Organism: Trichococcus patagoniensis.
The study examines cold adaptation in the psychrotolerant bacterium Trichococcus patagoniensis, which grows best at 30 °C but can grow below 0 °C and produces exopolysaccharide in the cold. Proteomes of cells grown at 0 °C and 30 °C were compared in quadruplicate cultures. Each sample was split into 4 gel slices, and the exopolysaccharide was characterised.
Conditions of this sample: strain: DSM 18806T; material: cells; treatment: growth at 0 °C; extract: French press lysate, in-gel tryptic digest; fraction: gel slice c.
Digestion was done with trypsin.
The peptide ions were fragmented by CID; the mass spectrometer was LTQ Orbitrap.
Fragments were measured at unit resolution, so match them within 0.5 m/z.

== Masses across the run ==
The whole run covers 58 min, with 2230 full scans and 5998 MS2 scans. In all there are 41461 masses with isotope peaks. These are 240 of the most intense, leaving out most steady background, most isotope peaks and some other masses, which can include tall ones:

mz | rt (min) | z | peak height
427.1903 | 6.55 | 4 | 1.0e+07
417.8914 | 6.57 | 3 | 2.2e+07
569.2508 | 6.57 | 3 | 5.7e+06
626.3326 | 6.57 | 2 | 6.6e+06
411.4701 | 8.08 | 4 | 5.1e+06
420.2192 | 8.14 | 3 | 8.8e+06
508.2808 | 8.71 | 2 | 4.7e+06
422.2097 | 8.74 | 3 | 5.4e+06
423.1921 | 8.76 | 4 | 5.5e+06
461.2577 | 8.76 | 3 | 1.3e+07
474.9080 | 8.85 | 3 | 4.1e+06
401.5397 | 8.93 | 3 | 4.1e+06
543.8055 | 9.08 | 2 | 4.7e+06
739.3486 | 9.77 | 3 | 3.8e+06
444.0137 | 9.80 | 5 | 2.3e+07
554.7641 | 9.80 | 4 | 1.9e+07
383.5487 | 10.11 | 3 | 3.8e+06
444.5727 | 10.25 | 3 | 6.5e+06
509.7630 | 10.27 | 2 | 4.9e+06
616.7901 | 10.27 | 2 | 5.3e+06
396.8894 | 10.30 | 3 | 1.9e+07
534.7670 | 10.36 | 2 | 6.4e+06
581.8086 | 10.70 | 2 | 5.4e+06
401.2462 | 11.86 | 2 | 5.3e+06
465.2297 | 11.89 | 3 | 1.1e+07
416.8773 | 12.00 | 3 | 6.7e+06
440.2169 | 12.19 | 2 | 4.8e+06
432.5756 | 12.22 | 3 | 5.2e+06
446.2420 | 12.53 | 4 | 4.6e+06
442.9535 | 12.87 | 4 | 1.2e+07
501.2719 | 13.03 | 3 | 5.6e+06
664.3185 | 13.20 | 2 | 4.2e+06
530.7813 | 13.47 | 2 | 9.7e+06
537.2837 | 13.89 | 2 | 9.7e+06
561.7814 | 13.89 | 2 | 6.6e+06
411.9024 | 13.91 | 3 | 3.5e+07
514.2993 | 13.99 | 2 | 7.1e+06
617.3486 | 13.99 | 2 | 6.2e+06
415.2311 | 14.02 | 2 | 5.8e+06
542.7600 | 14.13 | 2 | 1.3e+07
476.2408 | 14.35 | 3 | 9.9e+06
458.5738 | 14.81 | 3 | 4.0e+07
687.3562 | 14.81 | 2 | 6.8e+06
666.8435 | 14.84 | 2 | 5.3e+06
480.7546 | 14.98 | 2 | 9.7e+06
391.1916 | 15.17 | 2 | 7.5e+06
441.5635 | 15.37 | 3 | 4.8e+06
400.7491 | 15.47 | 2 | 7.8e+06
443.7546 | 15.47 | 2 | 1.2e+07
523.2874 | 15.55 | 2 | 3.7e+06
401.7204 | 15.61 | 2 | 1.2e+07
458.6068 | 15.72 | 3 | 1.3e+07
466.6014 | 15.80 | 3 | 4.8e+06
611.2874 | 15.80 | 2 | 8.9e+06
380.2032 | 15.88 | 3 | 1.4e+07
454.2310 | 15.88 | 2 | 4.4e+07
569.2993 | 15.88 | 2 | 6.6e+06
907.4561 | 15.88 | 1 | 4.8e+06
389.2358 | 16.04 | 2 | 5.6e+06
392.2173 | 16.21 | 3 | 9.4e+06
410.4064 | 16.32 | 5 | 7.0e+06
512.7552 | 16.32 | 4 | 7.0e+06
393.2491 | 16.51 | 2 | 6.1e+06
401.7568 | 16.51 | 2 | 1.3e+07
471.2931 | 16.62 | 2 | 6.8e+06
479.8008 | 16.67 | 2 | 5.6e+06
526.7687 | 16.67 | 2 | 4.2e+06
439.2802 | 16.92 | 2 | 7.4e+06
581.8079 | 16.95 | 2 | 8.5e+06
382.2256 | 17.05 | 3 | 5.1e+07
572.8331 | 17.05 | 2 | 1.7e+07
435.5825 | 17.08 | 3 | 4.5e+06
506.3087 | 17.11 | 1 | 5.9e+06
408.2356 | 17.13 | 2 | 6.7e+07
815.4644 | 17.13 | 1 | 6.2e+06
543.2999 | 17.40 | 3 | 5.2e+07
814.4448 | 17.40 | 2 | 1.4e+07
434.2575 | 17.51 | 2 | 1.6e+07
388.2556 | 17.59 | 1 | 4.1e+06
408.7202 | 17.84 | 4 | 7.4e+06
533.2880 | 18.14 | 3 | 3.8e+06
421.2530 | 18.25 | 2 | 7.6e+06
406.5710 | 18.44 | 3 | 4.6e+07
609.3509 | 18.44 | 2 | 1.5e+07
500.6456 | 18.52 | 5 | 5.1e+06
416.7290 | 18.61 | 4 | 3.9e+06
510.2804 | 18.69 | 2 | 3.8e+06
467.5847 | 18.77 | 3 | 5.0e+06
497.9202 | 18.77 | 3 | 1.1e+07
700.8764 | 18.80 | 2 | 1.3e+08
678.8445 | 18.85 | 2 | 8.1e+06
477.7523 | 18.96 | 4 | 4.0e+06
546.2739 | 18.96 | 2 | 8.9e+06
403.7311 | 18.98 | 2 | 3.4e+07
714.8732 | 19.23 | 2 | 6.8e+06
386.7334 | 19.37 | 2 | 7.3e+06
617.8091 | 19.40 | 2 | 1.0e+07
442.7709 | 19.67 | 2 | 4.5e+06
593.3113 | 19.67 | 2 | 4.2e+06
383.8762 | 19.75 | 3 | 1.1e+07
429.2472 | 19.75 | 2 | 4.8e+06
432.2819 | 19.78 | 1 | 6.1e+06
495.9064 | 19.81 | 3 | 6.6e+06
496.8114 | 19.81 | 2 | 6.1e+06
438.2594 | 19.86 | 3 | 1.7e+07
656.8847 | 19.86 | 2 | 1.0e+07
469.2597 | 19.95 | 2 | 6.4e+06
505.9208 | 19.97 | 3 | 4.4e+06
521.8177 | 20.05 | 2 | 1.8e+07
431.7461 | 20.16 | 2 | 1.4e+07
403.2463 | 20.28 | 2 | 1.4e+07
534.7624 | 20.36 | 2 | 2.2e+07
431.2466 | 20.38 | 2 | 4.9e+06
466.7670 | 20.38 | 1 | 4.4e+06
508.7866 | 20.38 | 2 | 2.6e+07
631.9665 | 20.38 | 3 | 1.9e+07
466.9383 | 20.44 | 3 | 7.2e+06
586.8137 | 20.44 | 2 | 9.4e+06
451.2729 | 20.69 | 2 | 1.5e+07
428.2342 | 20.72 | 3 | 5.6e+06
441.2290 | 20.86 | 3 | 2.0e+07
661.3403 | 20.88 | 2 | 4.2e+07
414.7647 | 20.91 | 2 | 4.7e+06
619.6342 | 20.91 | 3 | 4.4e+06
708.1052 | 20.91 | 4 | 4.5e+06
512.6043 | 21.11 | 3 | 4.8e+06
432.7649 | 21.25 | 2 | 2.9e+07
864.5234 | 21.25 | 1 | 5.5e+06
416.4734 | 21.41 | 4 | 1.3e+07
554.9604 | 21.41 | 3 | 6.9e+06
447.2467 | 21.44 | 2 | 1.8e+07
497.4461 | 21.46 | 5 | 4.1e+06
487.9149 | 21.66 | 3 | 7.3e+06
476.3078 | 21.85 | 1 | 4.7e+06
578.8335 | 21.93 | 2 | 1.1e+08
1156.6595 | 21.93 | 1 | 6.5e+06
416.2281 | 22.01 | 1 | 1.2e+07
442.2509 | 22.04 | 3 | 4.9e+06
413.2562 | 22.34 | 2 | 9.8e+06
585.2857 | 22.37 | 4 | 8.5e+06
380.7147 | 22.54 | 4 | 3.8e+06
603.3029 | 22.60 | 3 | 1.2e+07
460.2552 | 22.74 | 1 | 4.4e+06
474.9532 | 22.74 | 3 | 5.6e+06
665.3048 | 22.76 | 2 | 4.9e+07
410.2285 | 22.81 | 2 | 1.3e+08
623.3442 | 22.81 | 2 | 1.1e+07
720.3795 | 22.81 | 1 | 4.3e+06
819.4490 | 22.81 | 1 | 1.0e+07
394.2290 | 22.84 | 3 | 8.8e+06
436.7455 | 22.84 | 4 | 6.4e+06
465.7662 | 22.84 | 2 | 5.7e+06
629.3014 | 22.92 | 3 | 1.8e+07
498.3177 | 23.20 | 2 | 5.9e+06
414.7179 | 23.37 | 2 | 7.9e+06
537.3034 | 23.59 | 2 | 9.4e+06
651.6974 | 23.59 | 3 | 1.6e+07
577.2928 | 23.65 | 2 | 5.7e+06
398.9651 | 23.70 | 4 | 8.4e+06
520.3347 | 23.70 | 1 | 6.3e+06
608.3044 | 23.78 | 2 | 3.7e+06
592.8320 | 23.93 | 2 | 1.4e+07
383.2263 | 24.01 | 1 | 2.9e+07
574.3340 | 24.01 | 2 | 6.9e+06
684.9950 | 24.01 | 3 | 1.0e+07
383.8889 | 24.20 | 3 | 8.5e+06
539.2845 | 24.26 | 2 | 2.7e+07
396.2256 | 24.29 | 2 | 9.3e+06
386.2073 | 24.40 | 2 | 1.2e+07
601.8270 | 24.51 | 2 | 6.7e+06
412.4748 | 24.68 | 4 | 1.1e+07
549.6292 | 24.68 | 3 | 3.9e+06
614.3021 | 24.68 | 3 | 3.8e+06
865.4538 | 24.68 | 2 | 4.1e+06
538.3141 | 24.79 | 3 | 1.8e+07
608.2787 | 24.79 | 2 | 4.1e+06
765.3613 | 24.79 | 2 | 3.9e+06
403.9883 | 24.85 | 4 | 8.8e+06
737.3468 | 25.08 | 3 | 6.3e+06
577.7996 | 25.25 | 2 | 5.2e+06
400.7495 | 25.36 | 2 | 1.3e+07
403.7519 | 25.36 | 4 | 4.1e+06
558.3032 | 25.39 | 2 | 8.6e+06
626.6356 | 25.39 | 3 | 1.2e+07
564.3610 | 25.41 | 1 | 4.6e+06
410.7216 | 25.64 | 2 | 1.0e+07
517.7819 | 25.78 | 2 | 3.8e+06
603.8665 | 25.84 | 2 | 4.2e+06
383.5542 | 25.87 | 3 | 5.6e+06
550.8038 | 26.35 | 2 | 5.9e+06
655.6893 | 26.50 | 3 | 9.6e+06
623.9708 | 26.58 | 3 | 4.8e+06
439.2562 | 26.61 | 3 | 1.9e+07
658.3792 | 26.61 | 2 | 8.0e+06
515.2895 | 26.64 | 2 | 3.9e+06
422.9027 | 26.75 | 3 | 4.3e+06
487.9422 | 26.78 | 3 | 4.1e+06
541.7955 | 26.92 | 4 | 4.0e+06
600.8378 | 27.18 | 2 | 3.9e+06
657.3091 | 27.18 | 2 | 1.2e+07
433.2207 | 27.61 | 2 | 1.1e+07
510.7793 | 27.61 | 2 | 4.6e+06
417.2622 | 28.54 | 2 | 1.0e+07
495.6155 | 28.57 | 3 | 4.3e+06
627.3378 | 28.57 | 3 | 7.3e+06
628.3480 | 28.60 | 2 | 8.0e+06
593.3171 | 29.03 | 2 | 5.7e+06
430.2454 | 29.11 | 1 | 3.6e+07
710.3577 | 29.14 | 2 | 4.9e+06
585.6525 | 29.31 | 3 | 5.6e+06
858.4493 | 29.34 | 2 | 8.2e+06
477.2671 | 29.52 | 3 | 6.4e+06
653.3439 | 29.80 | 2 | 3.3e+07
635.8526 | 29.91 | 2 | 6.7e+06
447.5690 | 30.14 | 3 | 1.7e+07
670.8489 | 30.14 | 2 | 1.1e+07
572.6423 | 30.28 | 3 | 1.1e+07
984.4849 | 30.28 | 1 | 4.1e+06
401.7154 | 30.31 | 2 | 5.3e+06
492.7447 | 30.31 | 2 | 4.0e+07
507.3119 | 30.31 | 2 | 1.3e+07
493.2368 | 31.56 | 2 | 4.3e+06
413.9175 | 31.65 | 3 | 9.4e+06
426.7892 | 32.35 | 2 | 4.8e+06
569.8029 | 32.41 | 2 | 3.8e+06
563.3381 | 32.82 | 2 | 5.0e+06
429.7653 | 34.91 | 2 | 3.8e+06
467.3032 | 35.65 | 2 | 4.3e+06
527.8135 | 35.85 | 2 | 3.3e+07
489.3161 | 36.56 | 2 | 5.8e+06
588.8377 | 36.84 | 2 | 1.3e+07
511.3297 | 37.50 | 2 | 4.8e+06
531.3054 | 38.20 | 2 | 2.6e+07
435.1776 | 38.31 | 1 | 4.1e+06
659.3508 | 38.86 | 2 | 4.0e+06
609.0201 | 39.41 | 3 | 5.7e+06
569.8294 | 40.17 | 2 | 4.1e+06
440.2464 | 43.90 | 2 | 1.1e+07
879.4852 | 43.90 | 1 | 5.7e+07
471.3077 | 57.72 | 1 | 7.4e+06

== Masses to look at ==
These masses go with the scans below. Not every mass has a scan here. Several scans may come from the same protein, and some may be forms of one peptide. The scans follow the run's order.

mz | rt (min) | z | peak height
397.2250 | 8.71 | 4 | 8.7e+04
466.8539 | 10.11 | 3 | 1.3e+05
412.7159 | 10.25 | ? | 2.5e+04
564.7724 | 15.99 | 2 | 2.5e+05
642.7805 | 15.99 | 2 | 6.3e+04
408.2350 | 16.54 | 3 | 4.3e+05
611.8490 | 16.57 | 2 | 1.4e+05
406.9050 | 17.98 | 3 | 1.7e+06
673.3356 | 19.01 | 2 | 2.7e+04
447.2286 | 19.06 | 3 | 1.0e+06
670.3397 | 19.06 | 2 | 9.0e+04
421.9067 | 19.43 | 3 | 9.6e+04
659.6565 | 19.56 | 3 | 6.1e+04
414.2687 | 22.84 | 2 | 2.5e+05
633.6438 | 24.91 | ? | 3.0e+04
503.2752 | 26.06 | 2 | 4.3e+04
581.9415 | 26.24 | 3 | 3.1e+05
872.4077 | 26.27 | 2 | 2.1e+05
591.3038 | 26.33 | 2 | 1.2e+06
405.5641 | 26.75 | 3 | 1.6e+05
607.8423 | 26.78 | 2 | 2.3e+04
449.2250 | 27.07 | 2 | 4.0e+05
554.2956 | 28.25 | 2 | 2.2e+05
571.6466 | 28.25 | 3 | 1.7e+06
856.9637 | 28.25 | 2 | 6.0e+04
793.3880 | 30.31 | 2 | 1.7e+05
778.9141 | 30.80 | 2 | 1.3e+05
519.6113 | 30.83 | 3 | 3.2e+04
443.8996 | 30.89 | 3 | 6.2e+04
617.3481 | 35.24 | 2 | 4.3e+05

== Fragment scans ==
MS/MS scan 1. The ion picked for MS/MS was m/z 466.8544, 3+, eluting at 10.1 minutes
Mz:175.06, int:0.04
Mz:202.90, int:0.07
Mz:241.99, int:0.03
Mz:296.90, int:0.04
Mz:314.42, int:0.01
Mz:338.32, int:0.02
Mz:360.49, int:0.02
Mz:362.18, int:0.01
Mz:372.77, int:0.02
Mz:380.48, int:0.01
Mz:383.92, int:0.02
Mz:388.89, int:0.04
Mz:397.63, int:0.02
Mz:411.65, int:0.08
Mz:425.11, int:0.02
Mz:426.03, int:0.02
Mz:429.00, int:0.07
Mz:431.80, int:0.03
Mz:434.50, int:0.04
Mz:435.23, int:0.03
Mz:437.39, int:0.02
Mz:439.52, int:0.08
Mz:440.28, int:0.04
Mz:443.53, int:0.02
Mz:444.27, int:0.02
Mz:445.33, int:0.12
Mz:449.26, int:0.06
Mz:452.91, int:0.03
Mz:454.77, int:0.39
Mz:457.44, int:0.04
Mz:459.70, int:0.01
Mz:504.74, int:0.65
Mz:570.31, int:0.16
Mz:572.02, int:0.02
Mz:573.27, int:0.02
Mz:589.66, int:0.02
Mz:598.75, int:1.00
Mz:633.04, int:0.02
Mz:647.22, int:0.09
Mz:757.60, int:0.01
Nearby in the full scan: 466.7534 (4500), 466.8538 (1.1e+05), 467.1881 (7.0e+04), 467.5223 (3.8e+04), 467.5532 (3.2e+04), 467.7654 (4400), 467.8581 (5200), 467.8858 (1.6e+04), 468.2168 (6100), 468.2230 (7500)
Best candidate: DSGMSVM(+15.99)EM(+15.99)SHR
Assignment confidence: 0.98
Next best: n/a
From: Phosphoserine aminotransferase (serC, A0A2T5IN74)
Peak annotations:
y(10)++	598.75
y(8)++	504.74
y(9)++	570.31
y(6)++	411.65
b(2)	202.90
b(3)-H2O	241.99

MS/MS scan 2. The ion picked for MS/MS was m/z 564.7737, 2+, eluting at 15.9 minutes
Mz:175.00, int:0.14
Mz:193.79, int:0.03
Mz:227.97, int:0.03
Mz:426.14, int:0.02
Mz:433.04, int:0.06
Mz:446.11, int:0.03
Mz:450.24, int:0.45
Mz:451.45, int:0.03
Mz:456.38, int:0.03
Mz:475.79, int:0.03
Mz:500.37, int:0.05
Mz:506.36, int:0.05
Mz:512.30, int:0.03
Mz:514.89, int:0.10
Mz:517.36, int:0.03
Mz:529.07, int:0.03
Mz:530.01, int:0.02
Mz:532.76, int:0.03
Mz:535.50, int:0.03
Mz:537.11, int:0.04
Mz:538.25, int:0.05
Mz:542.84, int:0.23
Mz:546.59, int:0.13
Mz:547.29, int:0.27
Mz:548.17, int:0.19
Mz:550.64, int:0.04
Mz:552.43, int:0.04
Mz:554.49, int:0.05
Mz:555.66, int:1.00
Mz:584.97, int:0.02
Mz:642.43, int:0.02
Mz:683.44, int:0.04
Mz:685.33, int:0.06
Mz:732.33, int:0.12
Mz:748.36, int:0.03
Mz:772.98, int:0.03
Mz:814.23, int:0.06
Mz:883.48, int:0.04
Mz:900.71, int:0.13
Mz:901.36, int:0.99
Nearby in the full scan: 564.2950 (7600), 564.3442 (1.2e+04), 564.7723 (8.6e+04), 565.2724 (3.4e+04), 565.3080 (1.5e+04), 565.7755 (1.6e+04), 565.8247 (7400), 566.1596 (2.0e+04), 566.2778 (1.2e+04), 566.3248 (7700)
Best candidate: VQSEM(+15.99)LSYR
Assignment confidence: 0.99
Next best: n/a
From: Phosphoserine aminotransferase (serC, A0A2T5IN74)
Peak annotations:
precursor-H2O++	555.66
y(7)	901.36
y(1)	175.00
y(5)	685.33
y(4)	538.25
b(2)	227.97
b(4)-H2O	426.14

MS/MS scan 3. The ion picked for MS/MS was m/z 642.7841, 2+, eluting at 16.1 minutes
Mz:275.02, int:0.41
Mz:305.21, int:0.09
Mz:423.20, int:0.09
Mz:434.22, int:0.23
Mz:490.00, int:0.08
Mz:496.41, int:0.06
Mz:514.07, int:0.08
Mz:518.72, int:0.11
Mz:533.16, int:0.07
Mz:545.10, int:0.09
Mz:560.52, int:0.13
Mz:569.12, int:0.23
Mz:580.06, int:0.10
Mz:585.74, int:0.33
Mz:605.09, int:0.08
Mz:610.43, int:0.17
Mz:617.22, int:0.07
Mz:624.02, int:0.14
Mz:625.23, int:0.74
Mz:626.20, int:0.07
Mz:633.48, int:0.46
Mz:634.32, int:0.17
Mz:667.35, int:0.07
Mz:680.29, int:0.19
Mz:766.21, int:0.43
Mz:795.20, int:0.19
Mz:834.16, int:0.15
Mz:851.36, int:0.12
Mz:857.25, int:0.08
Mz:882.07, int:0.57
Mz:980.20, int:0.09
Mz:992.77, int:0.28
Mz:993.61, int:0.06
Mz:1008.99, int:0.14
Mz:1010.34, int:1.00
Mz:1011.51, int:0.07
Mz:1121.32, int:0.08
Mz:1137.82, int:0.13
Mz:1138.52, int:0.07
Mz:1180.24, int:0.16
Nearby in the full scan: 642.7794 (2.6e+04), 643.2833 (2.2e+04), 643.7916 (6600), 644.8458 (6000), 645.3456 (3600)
Best candidate: NC(+57.02)QSDFVEGTK
Assignment confidence: 0.99
Next best: n/a
From: Nucleoid associated protein NdpA (C8U37_10392, A0A2T5IPG1)
Peak annotations:
y(9)	1010.34
y(8)	882.07
precursor-H2O++	633.48
b(2)	275.02
y(10)++	585.74
y(4)	434.22
y(6)	680.29
y(7)	795.20
b(7)-NH3	834.16
b(7)	851.36
b(8)	980.20
y(3)	305.21
b(4)	490.00
b(10)-NH3	1121.32
b(5)	605.09
y(9) iso1	1011.51
b(10)	1138.52
y(5)	533.16

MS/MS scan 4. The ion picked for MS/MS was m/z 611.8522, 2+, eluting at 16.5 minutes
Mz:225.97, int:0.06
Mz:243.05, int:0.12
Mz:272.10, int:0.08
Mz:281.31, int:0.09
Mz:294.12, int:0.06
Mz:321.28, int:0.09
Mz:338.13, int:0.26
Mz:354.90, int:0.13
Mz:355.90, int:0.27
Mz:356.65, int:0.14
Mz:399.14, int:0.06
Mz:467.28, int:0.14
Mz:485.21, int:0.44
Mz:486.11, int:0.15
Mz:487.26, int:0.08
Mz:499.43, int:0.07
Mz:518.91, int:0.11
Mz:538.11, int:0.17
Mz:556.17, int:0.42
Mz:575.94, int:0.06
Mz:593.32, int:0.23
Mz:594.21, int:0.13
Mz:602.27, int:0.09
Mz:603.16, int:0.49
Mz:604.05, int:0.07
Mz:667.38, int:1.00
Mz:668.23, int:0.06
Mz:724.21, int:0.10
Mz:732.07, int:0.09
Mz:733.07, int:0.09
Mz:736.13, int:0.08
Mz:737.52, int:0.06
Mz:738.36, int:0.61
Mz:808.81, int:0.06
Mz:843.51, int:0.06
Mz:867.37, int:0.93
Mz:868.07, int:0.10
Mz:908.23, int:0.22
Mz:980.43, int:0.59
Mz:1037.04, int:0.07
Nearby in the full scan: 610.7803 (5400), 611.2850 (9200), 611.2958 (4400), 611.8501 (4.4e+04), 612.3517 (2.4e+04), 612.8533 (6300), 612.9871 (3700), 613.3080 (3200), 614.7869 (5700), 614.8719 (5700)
Best candidate: NKLEAPAPINR
Assignment confidence: 0.99
Next best: n/a
From: Glutamine synthetase (C8U37_111101, A0A2T5IJL2)
Peak annotations:
y(6)	667.38
y(8)	867.37
y(7)	738.36
y(9)	980.43
precursor-H2O++	603.16
b(4)	485.21
b(5)	556.17
b(3)-H2O	338.13
b(5)-H2O	538.11
b(4) iso1	486.11
b(4)-H2O	467.28
b(2)	243.05
b(7)	724.21
y(2)-NH3	272.10
b(2)-NH3	225.97
y(6) iso1	668.23

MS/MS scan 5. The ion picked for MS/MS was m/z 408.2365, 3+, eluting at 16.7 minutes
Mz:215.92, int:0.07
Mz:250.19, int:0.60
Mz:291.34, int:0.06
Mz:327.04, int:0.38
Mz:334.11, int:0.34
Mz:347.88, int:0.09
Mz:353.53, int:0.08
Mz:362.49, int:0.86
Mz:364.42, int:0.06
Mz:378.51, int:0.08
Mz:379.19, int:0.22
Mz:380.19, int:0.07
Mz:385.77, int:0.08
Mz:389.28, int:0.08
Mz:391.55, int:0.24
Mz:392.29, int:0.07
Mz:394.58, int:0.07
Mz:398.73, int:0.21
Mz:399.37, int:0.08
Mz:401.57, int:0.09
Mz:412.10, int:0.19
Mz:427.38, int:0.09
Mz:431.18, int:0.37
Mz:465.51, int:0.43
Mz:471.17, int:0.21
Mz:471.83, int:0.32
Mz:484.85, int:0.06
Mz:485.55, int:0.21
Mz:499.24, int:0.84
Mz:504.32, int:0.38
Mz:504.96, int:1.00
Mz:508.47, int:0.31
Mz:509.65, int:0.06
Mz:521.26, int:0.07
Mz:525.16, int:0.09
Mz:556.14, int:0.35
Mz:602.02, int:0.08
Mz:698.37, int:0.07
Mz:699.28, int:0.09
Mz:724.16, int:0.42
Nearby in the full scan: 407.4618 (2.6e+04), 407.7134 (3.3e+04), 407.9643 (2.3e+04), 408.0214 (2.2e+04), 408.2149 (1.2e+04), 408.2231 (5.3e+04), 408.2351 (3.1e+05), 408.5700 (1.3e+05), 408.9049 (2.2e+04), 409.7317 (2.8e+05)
Best candidate: NKLEAPAPINR
Assignment confidence: 0.95
Next best: n/a
From: Glutamine synthetase (C8U37_111101, A0A2T5IJL2)
Peak annotations:
b(7)++	362.49
y(4)	499.24
y(4)++	250.19
b(7)	724.16
b(6)++	327.04
b(5)	556.14
y(6)++	334.11
b(10)++	525.16

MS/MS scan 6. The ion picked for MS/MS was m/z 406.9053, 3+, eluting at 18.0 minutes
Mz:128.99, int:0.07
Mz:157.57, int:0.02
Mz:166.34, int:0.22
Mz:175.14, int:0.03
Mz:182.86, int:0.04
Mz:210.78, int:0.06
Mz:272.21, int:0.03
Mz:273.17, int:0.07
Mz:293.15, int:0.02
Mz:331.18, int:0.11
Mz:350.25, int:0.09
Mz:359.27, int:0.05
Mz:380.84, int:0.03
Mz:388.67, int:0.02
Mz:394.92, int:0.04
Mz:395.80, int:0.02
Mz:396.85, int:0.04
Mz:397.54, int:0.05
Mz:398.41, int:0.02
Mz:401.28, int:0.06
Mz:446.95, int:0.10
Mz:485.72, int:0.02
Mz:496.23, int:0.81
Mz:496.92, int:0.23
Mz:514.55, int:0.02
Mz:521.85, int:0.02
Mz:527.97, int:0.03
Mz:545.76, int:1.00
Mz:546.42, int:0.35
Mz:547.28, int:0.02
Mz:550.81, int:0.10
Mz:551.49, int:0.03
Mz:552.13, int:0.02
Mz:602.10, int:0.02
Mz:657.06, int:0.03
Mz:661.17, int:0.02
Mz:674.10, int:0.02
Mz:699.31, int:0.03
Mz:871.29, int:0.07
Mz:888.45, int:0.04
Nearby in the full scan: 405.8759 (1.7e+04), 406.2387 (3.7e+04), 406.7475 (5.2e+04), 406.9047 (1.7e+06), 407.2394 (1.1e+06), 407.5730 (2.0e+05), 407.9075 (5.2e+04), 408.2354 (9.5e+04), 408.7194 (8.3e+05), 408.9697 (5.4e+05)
Best candidate: KVVAFEVDRR
Assignment confidence: 0.99
Next best: n/a
From: Ribosomal RNA small subunit methyltransferase A (rsmA, A0A2T5IPB5)
Peak annotations:
y(9)++	545.76
y(8)++	496.23
y(2)++	166.34
y(2)	331.18
y(7)++	446.95
b(8)	888.45
y(1)	175.14

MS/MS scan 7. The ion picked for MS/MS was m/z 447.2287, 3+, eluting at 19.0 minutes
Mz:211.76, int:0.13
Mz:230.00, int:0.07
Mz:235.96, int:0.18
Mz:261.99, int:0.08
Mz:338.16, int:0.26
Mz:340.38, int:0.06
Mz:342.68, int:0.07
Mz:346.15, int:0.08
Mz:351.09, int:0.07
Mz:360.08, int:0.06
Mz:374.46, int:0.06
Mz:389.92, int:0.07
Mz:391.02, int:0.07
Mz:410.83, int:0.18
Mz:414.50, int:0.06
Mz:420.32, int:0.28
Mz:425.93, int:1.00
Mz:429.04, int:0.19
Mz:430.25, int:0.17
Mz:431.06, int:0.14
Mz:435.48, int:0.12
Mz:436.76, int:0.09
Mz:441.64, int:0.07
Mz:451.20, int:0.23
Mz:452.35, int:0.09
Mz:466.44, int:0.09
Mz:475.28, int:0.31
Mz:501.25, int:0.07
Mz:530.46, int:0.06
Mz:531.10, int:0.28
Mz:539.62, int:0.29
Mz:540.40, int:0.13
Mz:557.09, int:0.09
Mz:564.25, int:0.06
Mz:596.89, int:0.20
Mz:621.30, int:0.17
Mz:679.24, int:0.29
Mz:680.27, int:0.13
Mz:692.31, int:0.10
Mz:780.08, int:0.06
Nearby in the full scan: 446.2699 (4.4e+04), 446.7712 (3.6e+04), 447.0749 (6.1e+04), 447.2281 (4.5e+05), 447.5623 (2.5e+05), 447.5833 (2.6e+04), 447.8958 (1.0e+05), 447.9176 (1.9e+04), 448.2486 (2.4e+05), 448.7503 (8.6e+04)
Best candidate: M(+15.99)NEEKAGLLYR
Assignment confidence: 0.99
Next best: n/a
From: Phosphoserine aminotransferase (serC, A0A2T5IN74)
Peak annotations:
y(8)++	475.28
y(9)++	539.62
y(2)	338.16
y(3)	451.20
y(10)++	596.89
y(7)++	410.83
y(5)	621.30
y(6)	692.31
y(3) iso1	452.35
b(2)	261.99
b(6)-H2O++	351.09
b(6)++	360.08
y(4)	564.25

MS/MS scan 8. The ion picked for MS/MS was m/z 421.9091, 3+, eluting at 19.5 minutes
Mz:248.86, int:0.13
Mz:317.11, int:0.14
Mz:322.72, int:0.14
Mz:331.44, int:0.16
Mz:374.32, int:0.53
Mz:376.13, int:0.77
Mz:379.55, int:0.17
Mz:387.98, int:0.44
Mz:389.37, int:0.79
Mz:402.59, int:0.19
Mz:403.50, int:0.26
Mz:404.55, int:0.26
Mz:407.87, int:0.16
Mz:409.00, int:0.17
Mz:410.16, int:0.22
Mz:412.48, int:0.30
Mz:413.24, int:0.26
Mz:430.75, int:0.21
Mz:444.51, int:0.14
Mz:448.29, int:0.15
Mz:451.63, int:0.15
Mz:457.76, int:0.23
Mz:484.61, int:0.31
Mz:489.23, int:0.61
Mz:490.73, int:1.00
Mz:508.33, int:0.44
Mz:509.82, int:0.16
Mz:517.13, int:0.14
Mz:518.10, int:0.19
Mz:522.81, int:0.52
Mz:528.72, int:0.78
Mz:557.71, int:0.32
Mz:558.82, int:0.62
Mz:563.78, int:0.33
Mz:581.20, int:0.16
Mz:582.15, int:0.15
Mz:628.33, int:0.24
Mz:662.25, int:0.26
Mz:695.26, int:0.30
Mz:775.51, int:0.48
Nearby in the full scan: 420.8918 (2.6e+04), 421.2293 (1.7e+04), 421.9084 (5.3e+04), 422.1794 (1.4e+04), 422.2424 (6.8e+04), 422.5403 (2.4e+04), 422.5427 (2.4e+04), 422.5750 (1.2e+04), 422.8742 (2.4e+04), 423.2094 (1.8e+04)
Best candidate: FTREQIIASAK
Assignment confidence: 0.98
Next best: n/a
From: Glutamine synthetase (C8U37_111101, A0A2T5IJL2)
Peak annotations:
y(4)	376.13
y(10)++	558.82
y(5)	489.23
b(6)	775.51
y(9)++	508.33
b(6)++	387.98
b(5)	662.25
b(4)-NH3	517.13
b(5)-H2O++	322.72
b(2)	248.86

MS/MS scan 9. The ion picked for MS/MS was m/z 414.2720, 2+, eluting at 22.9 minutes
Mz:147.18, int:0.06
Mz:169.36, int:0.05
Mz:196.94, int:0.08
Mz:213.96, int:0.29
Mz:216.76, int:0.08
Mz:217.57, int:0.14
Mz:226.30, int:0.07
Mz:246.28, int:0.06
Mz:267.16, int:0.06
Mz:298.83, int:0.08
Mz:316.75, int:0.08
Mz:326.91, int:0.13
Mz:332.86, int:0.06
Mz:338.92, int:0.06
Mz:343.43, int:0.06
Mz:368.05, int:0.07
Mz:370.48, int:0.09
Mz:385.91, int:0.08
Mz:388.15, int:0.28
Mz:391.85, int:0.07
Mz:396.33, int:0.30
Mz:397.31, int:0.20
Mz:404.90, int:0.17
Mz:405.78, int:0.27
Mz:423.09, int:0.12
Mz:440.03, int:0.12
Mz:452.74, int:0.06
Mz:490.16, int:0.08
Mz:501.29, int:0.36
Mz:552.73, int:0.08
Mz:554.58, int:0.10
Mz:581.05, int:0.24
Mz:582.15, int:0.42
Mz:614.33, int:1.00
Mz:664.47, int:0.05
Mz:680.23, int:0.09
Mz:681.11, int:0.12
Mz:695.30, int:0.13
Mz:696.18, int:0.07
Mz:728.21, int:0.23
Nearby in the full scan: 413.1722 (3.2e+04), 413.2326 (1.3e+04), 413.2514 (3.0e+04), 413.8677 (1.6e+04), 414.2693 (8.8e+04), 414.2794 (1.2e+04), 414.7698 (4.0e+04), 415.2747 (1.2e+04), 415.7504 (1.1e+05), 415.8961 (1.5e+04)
Best candidate: VNIILQK
Assignment confidence: 0.98
Next best: n/a
From: DGQHR domain-containing protein (C8U37_10871, A0A2T5IL02)
Peak annotations:
y(5)	614.33
y(4)	501.29
b(2)	213.96
y(3)	388.15
y(6)	728.21
precursor-H2O++	404.90
b(3)	326.91
b(4)	440.03
b(6)	681.11
b(4)-NH3	423.09
b(2)-NH3	196.94
y(1)	147.18

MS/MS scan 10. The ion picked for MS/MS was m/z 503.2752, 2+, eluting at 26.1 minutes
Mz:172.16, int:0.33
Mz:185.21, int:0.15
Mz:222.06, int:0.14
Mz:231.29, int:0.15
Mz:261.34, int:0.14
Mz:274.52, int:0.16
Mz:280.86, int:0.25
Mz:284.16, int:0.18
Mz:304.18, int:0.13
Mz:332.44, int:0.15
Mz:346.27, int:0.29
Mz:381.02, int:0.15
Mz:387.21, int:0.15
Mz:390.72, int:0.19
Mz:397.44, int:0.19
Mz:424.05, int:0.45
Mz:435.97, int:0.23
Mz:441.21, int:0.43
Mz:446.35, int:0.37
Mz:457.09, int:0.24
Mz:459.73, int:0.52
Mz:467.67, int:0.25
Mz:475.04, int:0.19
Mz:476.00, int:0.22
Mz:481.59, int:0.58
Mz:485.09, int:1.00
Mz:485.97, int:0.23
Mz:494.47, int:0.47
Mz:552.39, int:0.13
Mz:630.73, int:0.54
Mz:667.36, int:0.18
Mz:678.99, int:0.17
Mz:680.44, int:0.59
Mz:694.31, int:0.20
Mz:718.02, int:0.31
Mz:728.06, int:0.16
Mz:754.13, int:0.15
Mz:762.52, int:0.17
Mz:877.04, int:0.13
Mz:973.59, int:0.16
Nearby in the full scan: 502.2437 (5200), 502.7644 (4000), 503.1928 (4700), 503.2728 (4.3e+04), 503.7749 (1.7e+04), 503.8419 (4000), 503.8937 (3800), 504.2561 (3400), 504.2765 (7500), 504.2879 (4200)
Best candidate: none found

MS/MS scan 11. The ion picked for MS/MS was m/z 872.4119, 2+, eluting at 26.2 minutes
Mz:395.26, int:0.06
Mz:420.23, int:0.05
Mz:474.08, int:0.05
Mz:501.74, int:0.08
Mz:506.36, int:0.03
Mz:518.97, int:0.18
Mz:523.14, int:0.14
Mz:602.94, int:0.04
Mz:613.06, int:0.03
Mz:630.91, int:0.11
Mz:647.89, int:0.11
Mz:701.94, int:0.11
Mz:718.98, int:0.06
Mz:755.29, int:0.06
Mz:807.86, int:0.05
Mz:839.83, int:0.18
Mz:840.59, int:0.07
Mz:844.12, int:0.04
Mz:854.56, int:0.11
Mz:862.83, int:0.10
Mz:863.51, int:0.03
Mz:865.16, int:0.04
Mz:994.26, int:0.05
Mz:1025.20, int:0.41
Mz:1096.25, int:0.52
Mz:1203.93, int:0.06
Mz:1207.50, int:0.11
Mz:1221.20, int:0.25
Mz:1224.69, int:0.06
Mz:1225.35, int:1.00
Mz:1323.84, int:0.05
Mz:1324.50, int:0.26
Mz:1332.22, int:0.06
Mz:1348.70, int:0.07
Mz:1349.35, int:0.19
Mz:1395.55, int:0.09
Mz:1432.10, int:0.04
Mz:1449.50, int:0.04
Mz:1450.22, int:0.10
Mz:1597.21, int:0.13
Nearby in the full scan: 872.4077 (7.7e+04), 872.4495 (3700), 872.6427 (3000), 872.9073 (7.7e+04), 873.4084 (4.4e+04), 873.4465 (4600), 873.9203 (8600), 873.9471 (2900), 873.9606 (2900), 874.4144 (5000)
Best candidate: YANAVEAC(+57.02)DNIQTFK
Assignment confidence: 0.99
Next best: n/a
From: Glutamine synthetase (C8U37_111101, A0A2T5IJL2)
Peak annotations:
y(10)	1225.35
y(9)	1096.25
y(8)	1025.20
y(11)	1324.50
b(11)	1221.20
b(12)	1349.35
b(5)	518.97
y(4)	523.14
b(14)	1597.21
b(6)	647.89
b(7)-NH3	701.94
b(6)-NH3	630.91
b(13)	1450.22
y(12)	1395.55
b(5)-NH3	501.74
y(13)++	755.29
b(7)	718.98
b(12)-NH3	1332.22
b(9)	994.26
y(7)	865.16
y(10)++	613.06

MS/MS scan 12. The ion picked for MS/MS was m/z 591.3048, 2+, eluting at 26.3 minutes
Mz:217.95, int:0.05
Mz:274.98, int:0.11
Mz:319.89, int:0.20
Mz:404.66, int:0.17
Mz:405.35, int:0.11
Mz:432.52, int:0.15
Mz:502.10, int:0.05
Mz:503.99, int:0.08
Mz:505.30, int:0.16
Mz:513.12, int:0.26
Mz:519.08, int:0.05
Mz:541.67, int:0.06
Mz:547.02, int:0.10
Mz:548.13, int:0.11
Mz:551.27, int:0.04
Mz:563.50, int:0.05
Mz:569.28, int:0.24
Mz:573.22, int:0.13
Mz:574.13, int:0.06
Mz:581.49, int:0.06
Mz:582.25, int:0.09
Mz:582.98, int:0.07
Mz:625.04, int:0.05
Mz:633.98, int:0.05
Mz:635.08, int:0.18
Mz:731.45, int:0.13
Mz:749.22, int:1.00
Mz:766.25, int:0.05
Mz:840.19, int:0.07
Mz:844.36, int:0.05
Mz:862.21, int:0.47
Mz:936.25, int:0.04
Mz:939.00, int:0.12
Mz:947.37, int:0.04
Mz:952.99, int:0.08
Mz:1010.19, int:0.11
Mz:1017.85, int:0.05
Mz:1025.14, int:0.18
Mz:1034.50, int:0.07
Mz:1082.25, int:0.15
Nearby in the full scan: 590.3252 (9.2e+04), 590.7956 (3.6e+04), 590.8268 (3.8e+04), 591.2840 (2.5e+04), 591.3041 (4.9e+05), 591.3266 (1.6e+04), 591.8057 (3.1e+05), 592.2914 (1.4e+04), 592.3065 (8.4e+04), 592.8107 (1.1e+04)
Best candidate: VGYINSGSWAK
Assignment confidence: 0.99
Next best: n/a
From: Phosphoserine aminotransferase (serC, A0A2T5IN74)
Peak annotations:
y(7)	749.22
y(8)	862.21
y(9)++	513.12
b(3)	319.89
y(6)	635.08
y(9)	1025.14
y(10)	1082.25
y(5)	548.13
b(5)	547.02
precursor-H2O++	582.25
y(9)-H2O++	503.99
y(10)++	541.67
a(5)	519.08
y(2)	217.95
b(6)	633.98
y(8)-H2O	844.36
b(9)-NH3	947.37
a(9)	936.25

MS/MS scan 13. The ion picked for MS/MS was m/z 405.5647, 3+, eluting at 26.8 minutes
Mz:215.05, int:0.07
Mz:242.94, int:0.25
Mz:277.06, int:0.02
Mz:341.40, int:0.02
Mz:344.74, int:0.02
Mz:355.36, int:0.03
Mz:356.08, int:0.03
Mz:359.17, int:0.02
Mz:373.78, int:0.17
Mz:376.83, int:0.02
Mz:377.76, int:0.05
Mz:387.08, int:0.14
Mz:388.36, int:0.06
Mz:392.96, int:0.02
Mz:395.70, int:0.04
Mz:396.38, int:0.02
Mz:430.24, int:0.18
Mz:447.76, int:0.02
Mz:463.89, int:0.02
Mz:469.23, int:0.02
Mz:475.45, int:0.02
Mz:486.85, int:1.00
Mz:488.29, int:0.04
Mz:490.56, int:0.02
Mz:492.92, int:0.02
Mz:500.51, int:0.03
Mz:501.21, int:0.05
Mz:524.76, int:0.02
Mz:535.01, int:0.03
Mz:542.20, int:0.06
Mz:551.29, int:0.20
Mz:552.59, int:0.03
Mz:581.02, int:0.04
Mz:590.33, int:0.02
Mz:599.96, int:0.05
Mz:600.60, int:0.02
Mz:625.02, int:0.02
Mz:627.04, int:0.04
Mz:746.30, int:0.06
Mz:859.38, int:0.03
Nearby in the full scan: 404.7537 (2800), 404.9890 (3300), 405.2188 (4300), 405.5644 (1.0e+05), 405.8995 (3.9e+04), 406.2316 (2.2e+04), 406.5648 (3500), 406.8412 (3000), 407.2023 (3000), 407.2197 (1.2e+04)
Best candidate: IEILGVDDGKR
Assignment confidence: 0.99
Next best: n/a
From: DGQHR domain-containing protein (C8U37_10871, A0A2T5IL02)
Peak annotations:
y(9)++	486.85
b(2)	242.94
y(10)++	551.29
y(8)++	430.24
y(7)++	373.78
a(2)	215.05
y(7)	746.30
y(8)	859.38
b(3)	356.08
b(4)	469.23

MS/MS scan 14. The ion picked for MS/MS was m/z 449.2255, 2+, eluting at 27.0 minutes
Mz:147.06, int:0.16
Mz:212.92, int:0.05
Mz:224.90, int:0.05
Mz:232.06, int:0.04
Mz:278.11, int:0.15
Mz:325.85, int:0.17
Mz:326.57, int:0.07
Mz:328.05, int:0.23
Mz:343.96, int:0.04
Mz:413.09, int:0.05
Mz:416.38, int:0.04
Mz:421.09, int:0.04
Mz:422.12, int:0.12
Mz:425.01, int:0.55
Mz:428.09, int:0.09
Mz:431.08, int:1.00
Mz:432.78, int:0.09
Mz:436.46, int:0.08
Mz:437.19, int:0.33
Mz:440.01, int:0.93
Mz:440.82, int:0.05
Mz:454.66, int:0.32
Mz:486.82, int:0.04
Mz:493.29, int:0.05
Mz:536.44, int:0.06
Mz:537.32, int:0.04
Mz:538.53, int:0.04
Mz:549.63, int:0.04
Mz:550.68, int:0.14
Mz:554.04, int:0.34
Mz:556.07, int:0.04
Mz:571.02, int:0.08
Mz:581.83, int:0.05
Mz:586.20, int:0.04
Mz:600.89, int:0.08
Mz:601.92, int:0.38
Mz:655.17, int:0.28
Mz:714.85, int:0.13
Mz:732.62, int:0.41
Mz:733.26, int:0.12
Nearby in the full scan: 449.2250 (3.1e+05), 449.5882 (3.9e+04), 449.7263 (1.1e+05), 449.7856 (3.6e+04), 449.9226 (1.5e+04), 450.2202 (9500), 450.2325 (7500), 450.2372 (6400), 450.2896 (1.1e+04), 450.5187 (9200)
Best candidate: ELTEFMK
Assignment confidence: 0.99
Next best: n/a
From: Phosphoserine aminotransferase (serC, A0A2T5IN74)
Peak annotations:
precursor-H2O++	440.01
y(3)	425.01
y(4)	554.04
y(5)	655.17
y(5)++	328.05
y(1)	147.06
y(2)	278.11
b(6)-H2O	733.26
b(2)-H2O	224.90
b(3)	343.96

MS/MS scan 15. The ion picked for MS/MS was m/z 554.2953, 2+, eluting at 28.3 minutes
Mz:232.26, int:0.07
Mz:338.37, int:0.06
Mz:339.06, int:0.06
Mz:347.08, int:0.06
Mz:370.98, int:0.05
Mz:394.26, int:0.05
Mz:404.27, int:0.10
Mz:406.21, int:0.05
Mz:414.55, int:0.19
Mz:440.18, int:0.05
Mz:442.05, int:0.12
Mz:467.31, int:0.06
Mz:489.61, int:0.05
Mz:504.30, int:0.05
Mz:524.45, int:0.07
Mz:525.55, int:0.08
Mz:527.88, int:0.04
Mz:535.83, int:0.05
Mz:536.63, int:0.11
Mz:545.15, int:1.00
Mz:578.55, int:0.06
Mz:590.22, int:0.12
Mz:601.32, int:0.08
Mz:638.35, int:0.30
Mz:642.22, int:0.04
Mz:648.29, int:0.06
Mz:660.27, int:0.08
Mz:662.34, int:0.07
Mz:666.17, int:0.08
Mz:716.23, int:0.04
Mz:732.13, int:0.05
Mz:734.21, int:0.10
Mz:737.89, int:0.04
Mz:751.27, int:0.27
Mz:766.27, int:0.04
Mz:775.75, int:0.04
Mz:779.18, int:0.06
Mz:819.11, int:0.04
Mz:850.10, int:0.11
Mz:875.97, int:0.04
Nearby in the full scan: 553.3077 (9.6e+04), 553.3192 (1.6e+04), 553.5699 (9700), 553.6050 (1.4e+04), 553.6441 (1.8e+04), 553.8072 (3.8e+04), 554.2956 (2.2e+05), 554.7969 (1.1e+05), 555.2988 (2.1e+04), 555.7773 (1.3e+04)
Best candidate: VGTVISFGDGR
Assignment confidence: 0.99
Next best: n/a
From: S-adenosylmethionine:tRNA ribosyltransferase-isomerase (queA, A0A2T5ILH0)
Peak annotations:
precursor-H2O++	545.15
y(6)	638.35
y(7)	751.27
y(7)-NH3	734.21
y(4)	404.27
y(2)	232.26
b(4)-H2O	339.06
y(3)	347.08

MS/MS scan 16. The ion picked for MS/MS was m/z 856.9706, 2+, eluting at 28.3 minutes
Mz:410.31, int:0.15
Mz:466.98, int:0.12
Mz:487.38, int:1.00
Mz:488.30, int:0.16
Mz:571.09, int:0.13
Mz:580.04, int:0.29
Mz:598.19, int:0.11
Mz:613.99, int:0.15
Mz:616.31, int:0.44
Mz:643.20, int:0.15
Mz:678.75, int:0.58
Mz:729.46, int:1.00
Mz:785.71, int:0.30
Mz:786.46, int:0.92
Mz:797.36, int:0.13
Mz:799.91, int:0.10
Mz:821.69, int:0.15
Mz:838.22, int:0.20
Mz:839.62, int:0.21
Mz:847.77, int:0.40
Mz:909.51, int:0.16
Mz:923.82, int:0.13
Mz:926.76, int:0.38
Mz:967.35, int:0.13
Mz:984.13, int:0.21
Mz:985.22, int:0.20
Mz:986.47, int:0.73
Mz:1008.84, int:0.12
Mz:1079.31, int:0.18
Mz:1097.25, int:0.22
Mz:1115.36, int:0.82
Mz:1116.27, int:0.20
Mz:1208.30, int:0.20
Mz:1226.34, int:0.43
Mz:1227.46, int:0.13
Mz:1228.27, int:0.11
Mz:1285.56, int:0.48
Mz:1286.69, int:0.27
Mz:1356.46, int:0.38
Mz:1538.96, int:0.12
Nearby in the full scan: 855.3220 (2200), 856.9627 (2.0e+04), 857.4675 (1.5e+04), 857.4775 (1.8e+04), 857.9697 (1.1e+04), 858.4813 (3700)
Best candidate: AALTAGLEEAGIEPSKR
Assignment confidence: 0.99
Next best: n/a
From: Ribosomal RNA small subunit methyltransferase A (rsmA, A0A2T5IPB5)
Peak annotations:
y(6) or y(14)++	729.46
y(4)	487.38
y(7)	786.46
y(10)	1115.36
y(9)	986.47
y(13)++	678.75
y(12)	1285.56
y(5)	616.31
b(13)	1226.34
precursor-H2O++	847.77
y(13)	1356.46
y(15)++	785.71
y(12) iso1	1286.69
y(10) iso1	1116.27
b(9)-H2O	838.22
b(10)-H2O	909.51
y(4) iso1	488.30
y(12)++	643.20
b(5)-H2O	410.31
y(16)++	821.69
b(13) iso1	1227.46
b(6)-H2O	466.98
b(7)	598.19

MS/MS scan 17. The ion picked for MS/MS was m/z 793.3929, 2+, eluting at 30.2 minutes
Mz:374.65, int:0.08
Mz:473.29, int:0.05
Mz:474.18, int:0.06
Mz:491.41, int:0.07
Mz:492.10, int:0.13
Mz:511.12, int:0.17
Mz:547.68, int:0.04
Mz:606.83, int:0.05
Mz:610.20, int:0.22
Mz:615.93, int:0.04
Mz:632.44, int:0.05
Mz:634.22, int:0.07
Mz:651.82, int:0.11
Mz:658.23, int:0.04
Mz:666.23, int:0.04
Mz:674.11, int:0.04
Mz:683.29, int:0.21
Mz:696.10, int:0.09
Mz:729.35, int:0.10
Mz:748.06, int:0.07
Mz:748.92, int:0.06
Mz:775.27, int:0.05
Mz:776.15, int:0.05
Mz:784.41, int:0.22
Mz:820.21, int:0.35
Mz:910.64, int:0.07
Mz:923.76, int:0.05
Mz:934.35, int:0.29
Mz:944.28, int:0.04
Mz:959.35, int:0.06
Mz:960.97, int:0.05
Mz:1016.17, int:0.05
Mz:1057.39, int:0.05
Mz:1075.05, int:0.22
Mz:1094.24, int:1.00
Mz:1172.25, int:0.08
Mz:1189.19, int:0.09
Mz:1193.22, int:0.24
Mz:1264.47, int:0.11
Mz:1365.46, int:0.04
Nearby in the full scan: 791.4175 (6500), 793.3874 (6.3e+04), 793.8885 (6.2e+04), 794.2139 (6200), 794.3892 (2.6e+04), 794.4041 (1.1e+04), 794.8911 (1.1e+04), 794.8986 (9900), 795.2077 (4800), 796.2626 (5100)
Best candidate: GYTAVC(+57.02)NPIVNSYK
Assignment confidence: 0.99
Next best: n/a
From: Glutamine synthetase (C8U37_111101, A0A2T5IJL2)
Peak annotations:
y(9)	1094.24
y(7)	820.21
y(8)	934.35
y(10)	1193.22
b(10)	1075.05
precursor-H2O++	784.41
y(5)	610.20
y(12)++	683.29
y(4)	511.12
b(5)	492.10
b(6)	651.82
y(11)	1264.47
b(11)	1189.19
b(11)-NH3	1172.25
b(7)-H2O	748.06
b(6)-H2O	634.22
b(5)-H2O	474.18
b(9)-NH3	959.35
b(10)-H2O	1057.39
y(12)	1365.46
y(9)++	547.68

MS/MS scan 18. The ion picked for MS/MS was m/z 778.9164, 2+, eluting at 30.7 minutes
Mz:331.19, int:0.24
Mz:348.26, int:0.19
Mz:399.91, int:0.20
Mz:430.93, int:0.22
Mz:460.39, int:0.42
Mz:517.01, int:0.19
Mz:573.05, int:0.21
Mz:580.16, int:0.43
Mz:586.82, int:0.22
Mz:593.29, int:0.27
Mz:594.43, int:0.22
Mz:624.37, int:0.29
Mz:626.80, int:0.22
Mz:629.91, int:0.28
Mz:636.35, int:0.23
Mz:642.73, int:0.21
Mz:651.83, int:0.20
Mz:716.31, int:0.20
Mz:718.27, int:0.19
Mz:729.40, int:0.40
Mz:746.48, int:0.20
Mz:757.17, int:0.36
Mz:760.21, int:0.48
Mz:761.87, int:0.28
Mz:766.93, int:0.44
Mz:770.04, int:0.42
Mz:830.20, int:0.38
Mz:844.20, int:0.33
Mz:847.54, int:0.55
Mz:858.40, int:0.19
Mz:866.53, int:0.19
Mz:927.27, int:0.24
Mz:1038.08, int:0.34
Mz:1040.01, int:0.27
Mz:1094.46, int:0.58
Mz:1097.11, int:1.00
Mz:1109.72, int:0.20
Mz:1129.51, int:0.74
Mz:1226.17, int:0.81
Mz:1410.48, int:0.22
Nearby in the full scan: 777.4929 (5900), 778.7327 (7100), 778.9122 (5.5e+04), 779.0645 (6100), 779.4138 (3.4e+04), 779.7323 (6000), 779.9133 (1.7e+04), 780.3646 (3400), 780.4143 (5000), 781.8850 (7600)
Compared with scan 16, the neutral mass is about 156.11 Da lighter. Moved by the same mass: that scan's y(4) to 331.19 (y(3) here), y(7) to 629.91 (y(6) here), y(9) to 830.20 (y(8) here), y(12) to 1129.51 (y(11) here).
Best candidate: AALTAGLEEAGIEPSK
Assignment confidence: 0.90
Next best: n/a
From: Ribosomal RNA small subunit methyltransferase A (rsmA, A0A2T5IPB5)
Peak annotations:
y(11)	1129.51
b(7)-H2O	580.16
precursor-H2O++	770.04
y(8)	830.20
y(6)	629.91
y(3)	331.19
b(10)	927.27
b(15)	1410.48
y(5)	573.05
a(5)	399.91

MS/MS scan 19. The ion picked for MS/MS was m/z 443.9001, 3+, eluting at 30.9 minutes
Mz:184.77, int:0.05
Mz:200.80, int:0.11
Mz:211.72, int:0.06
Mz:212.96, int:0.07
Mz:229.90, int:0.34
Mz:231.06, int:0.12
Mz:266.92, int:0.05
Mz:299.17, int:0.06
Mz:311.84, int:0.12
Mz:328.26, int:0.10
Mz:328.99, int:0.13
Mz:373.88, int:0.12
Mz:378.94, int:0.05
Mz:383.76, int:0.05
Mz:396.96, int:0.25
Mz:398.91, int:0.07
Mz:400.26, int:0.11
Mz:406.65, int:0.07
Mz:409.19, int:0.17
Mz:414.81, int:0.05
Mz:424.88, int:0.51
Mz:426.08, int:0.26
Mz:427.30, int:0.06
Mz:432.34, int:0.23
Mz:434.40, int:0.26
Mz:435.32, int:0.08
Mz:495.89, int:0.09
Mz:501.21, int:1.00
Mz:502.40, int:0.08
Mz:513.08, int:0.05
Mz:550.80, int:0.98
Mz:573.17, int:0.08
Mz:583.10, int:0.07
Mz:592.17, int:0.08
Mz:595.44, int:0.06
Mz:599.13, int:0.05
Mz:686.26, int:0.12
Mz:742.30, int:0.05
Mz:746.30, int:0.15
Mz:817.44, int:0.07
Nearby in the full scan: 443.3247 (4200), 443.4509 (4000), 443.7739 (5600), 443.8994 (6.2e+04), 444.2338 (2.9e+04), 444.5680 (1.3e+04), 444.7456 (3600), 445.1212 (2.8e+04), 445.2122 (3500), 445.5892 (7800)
Best candidate: DNVLAAYEHAVK
Assignment confidence: 0.99
Next best: n/a
From: S-adenosylmethionine:tRNA ribosyltransferase-isomerase (queA, A0A2T5ILH0)
Peak annotations:
y(9)++	501.21
y(10)++	550.80
b(2)	229.90
y(7)++	409.19
y(6)	746.30
b(3)	328.99
y(6)++	373.88
y(7)-H2O++	400.26
b(11)++	592.17
y(7)	817.44
b(2)-NH3	212.96
y(3)-H2O	299.17
b(5)	513.08

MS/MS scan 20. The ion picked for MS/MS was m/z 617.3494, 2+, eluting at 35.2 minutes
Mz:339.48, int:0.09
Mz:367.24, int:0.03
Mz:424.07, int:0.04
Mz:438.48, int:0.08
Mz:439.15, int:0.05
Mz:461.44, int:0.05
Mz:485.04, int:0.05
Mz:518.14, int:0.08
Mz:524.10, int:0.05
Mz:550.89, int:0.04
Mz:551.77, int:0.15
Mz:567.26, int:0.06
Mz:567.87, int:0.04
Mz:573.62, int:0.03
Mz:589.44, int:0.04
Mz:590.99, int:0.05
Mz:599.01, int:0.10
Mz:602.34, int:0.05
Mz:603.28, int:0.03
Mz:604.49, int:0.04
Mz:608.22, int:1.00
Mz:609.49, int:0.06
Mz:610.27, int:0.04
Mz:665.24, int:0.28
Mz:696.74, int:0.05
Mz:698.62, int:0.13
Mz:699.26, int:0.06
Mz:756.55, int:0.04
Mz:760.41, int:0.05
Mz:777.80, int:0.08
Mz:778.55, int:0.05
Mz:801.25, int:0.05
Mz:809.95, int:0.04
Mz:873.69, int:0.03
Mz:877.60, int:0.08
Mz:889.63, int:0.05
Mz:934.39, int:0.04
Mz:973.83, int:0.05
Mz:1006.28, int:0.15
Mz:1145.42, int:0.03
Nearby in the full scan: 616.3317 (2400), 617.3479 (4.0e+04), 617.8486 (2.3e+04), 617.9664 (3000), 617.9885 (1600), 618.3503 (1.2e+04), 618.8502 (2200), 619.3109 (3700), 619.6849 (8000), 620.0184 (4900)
Best candidate: QVEVIFGNLSK
Assignment confidence: 0.99
Next best: n/a
From: DGQHR domain-containing protein (C8U37_10871, A0A2T5IL02)
Peak annotations:
precursor-H2O++	608.22
y(6)	665.24
y(9)	1006.28
b(6)-H2O	698.62
y(8)	877.60
y(5)	518.14
b(6)-NH3	699.26
b(4)-NH3	439.15
y(7)-H2O	760.41
y(4)	461.44

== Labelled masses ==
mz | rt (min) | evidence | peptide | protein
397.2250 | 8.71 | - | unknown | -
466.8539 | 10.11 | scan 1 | DSGMSVM(+15.99)EM(+15.99)SHR | serC
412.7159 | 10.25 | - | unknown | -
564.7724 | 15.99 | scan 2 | VQSEM(+15.99)LSYR | serC
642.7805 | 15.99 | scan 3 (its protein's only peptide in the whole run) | NC(+57.02)QSDFVEGTK | Nucleoid associated protein NdpA (A0A2T5IPG1) (rests on one peptide)
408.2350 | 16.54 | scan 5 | NKLEAPAPINR | Glutamine synthetase (A0A2T5IJL2)
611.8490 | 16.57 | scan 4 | NKLEAPAPINR | Glutamine synthetase (A0A2T5IJL2)
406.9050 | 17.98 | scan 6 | KVVAFEVDRR | rsmA
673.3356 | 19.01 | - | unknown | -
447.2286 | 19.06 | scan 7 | M(+15.99)NEEKAGLLYR | serC
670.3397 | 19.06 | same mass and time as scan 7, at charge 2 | M(+15.99)NEEKAGLLYR | serC
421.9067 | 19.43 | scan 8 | FTREQIIASAK | Glutamine synthetase (A0A2T5IJL2)
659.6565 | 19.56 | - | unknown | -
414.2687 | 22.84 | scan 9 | VNIILQK | DGQHR domain-containing protein (A0A2T5IL02)
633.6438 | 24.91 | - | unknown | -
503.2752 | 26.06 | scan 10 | unknown | -
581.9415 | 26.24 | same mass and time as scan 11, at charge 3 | YANAVEAC(+57.02)DNIQTFK | Glutamine synthetase (A0A2T5IJL2)
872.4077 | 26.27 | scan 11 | YANAVEAC(+57.02)DNIQTFK | Glutamine synthetase (A0A2T5IJL2)
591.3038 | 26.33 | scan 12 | VGYINSGSWAK | serC
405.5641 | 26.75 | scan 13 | IEILGVDDGKR | DGQHR domain-containing protein (A0A2T5IL02)
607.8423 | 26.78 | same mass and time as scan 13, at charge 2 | IEILGVDDGKR | DGQHR domain-containing protein (A0A2T5IL02)
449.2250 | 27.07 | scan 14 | ELTEFMK | serC
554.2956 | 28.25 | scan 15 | VGTVISFGDGR | queA
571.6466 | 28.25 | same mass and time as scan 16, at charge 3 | AALTAGLEEAGIEPSKR | rsmA
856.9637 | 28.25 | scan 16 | AALTAGLEEAGIEPSKR | rsmA
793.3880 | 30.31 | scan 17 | GYTAVC(+57.02)NPIVNSYK | Glutamine synthetase (A0A2T5IJL2)
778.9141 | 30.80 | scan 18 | AALTAGLEEAGIEPSK | rsmA
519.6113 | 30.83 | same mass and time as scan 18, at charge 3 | AALTAGLEEAGIEPSK | rsmA
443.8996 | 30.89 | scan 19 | DNVLAAYEHAVK | queA
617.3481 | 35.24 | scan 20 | QVEVIFGNLSK | DGQHR domain-containing protein (A0A2T5IL02)

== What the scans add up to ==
- Scans 1, 2, 7, 12 and 14: 5 peptides of Phosphoserine aminotransferase (serC, A0A2T5IN74). These scans cover residues 22-42, 93-103, 264-274 and 345-351 of its 361 residues.
- Scans 4, 5, 8, 11 and 17: 4 peptides of Glutamine synthetase (C8U37_111101, A0A2T5IJL2). These scans cover residues 4-14, 201-215, 284-297 and 360-370 of its 444 residues.
- Scans 6, 16 and 18: 3 peptides of Ribosomal RNA small subunit methyltransferase A (rsmA, A0A2T5IPB5). These scans cover residues 77-86 and 260-276 of its 299 residues.
- Scans 9, 13 and 20: 3 peptides of DGQHR domain-containing protein (C8U37_10871, A0A2T5IL02). These scans cover residues 165-175, 192-202 and 331-337 of its 397 residues.
- Scans 15 and 19: 2 peptides of S-adenosylmethionine:tRNA ribosyltransferase-isomerase (queA, A0A2T5ILH0). These scans cover residues 104-114 and 316-327 of its 342 residues.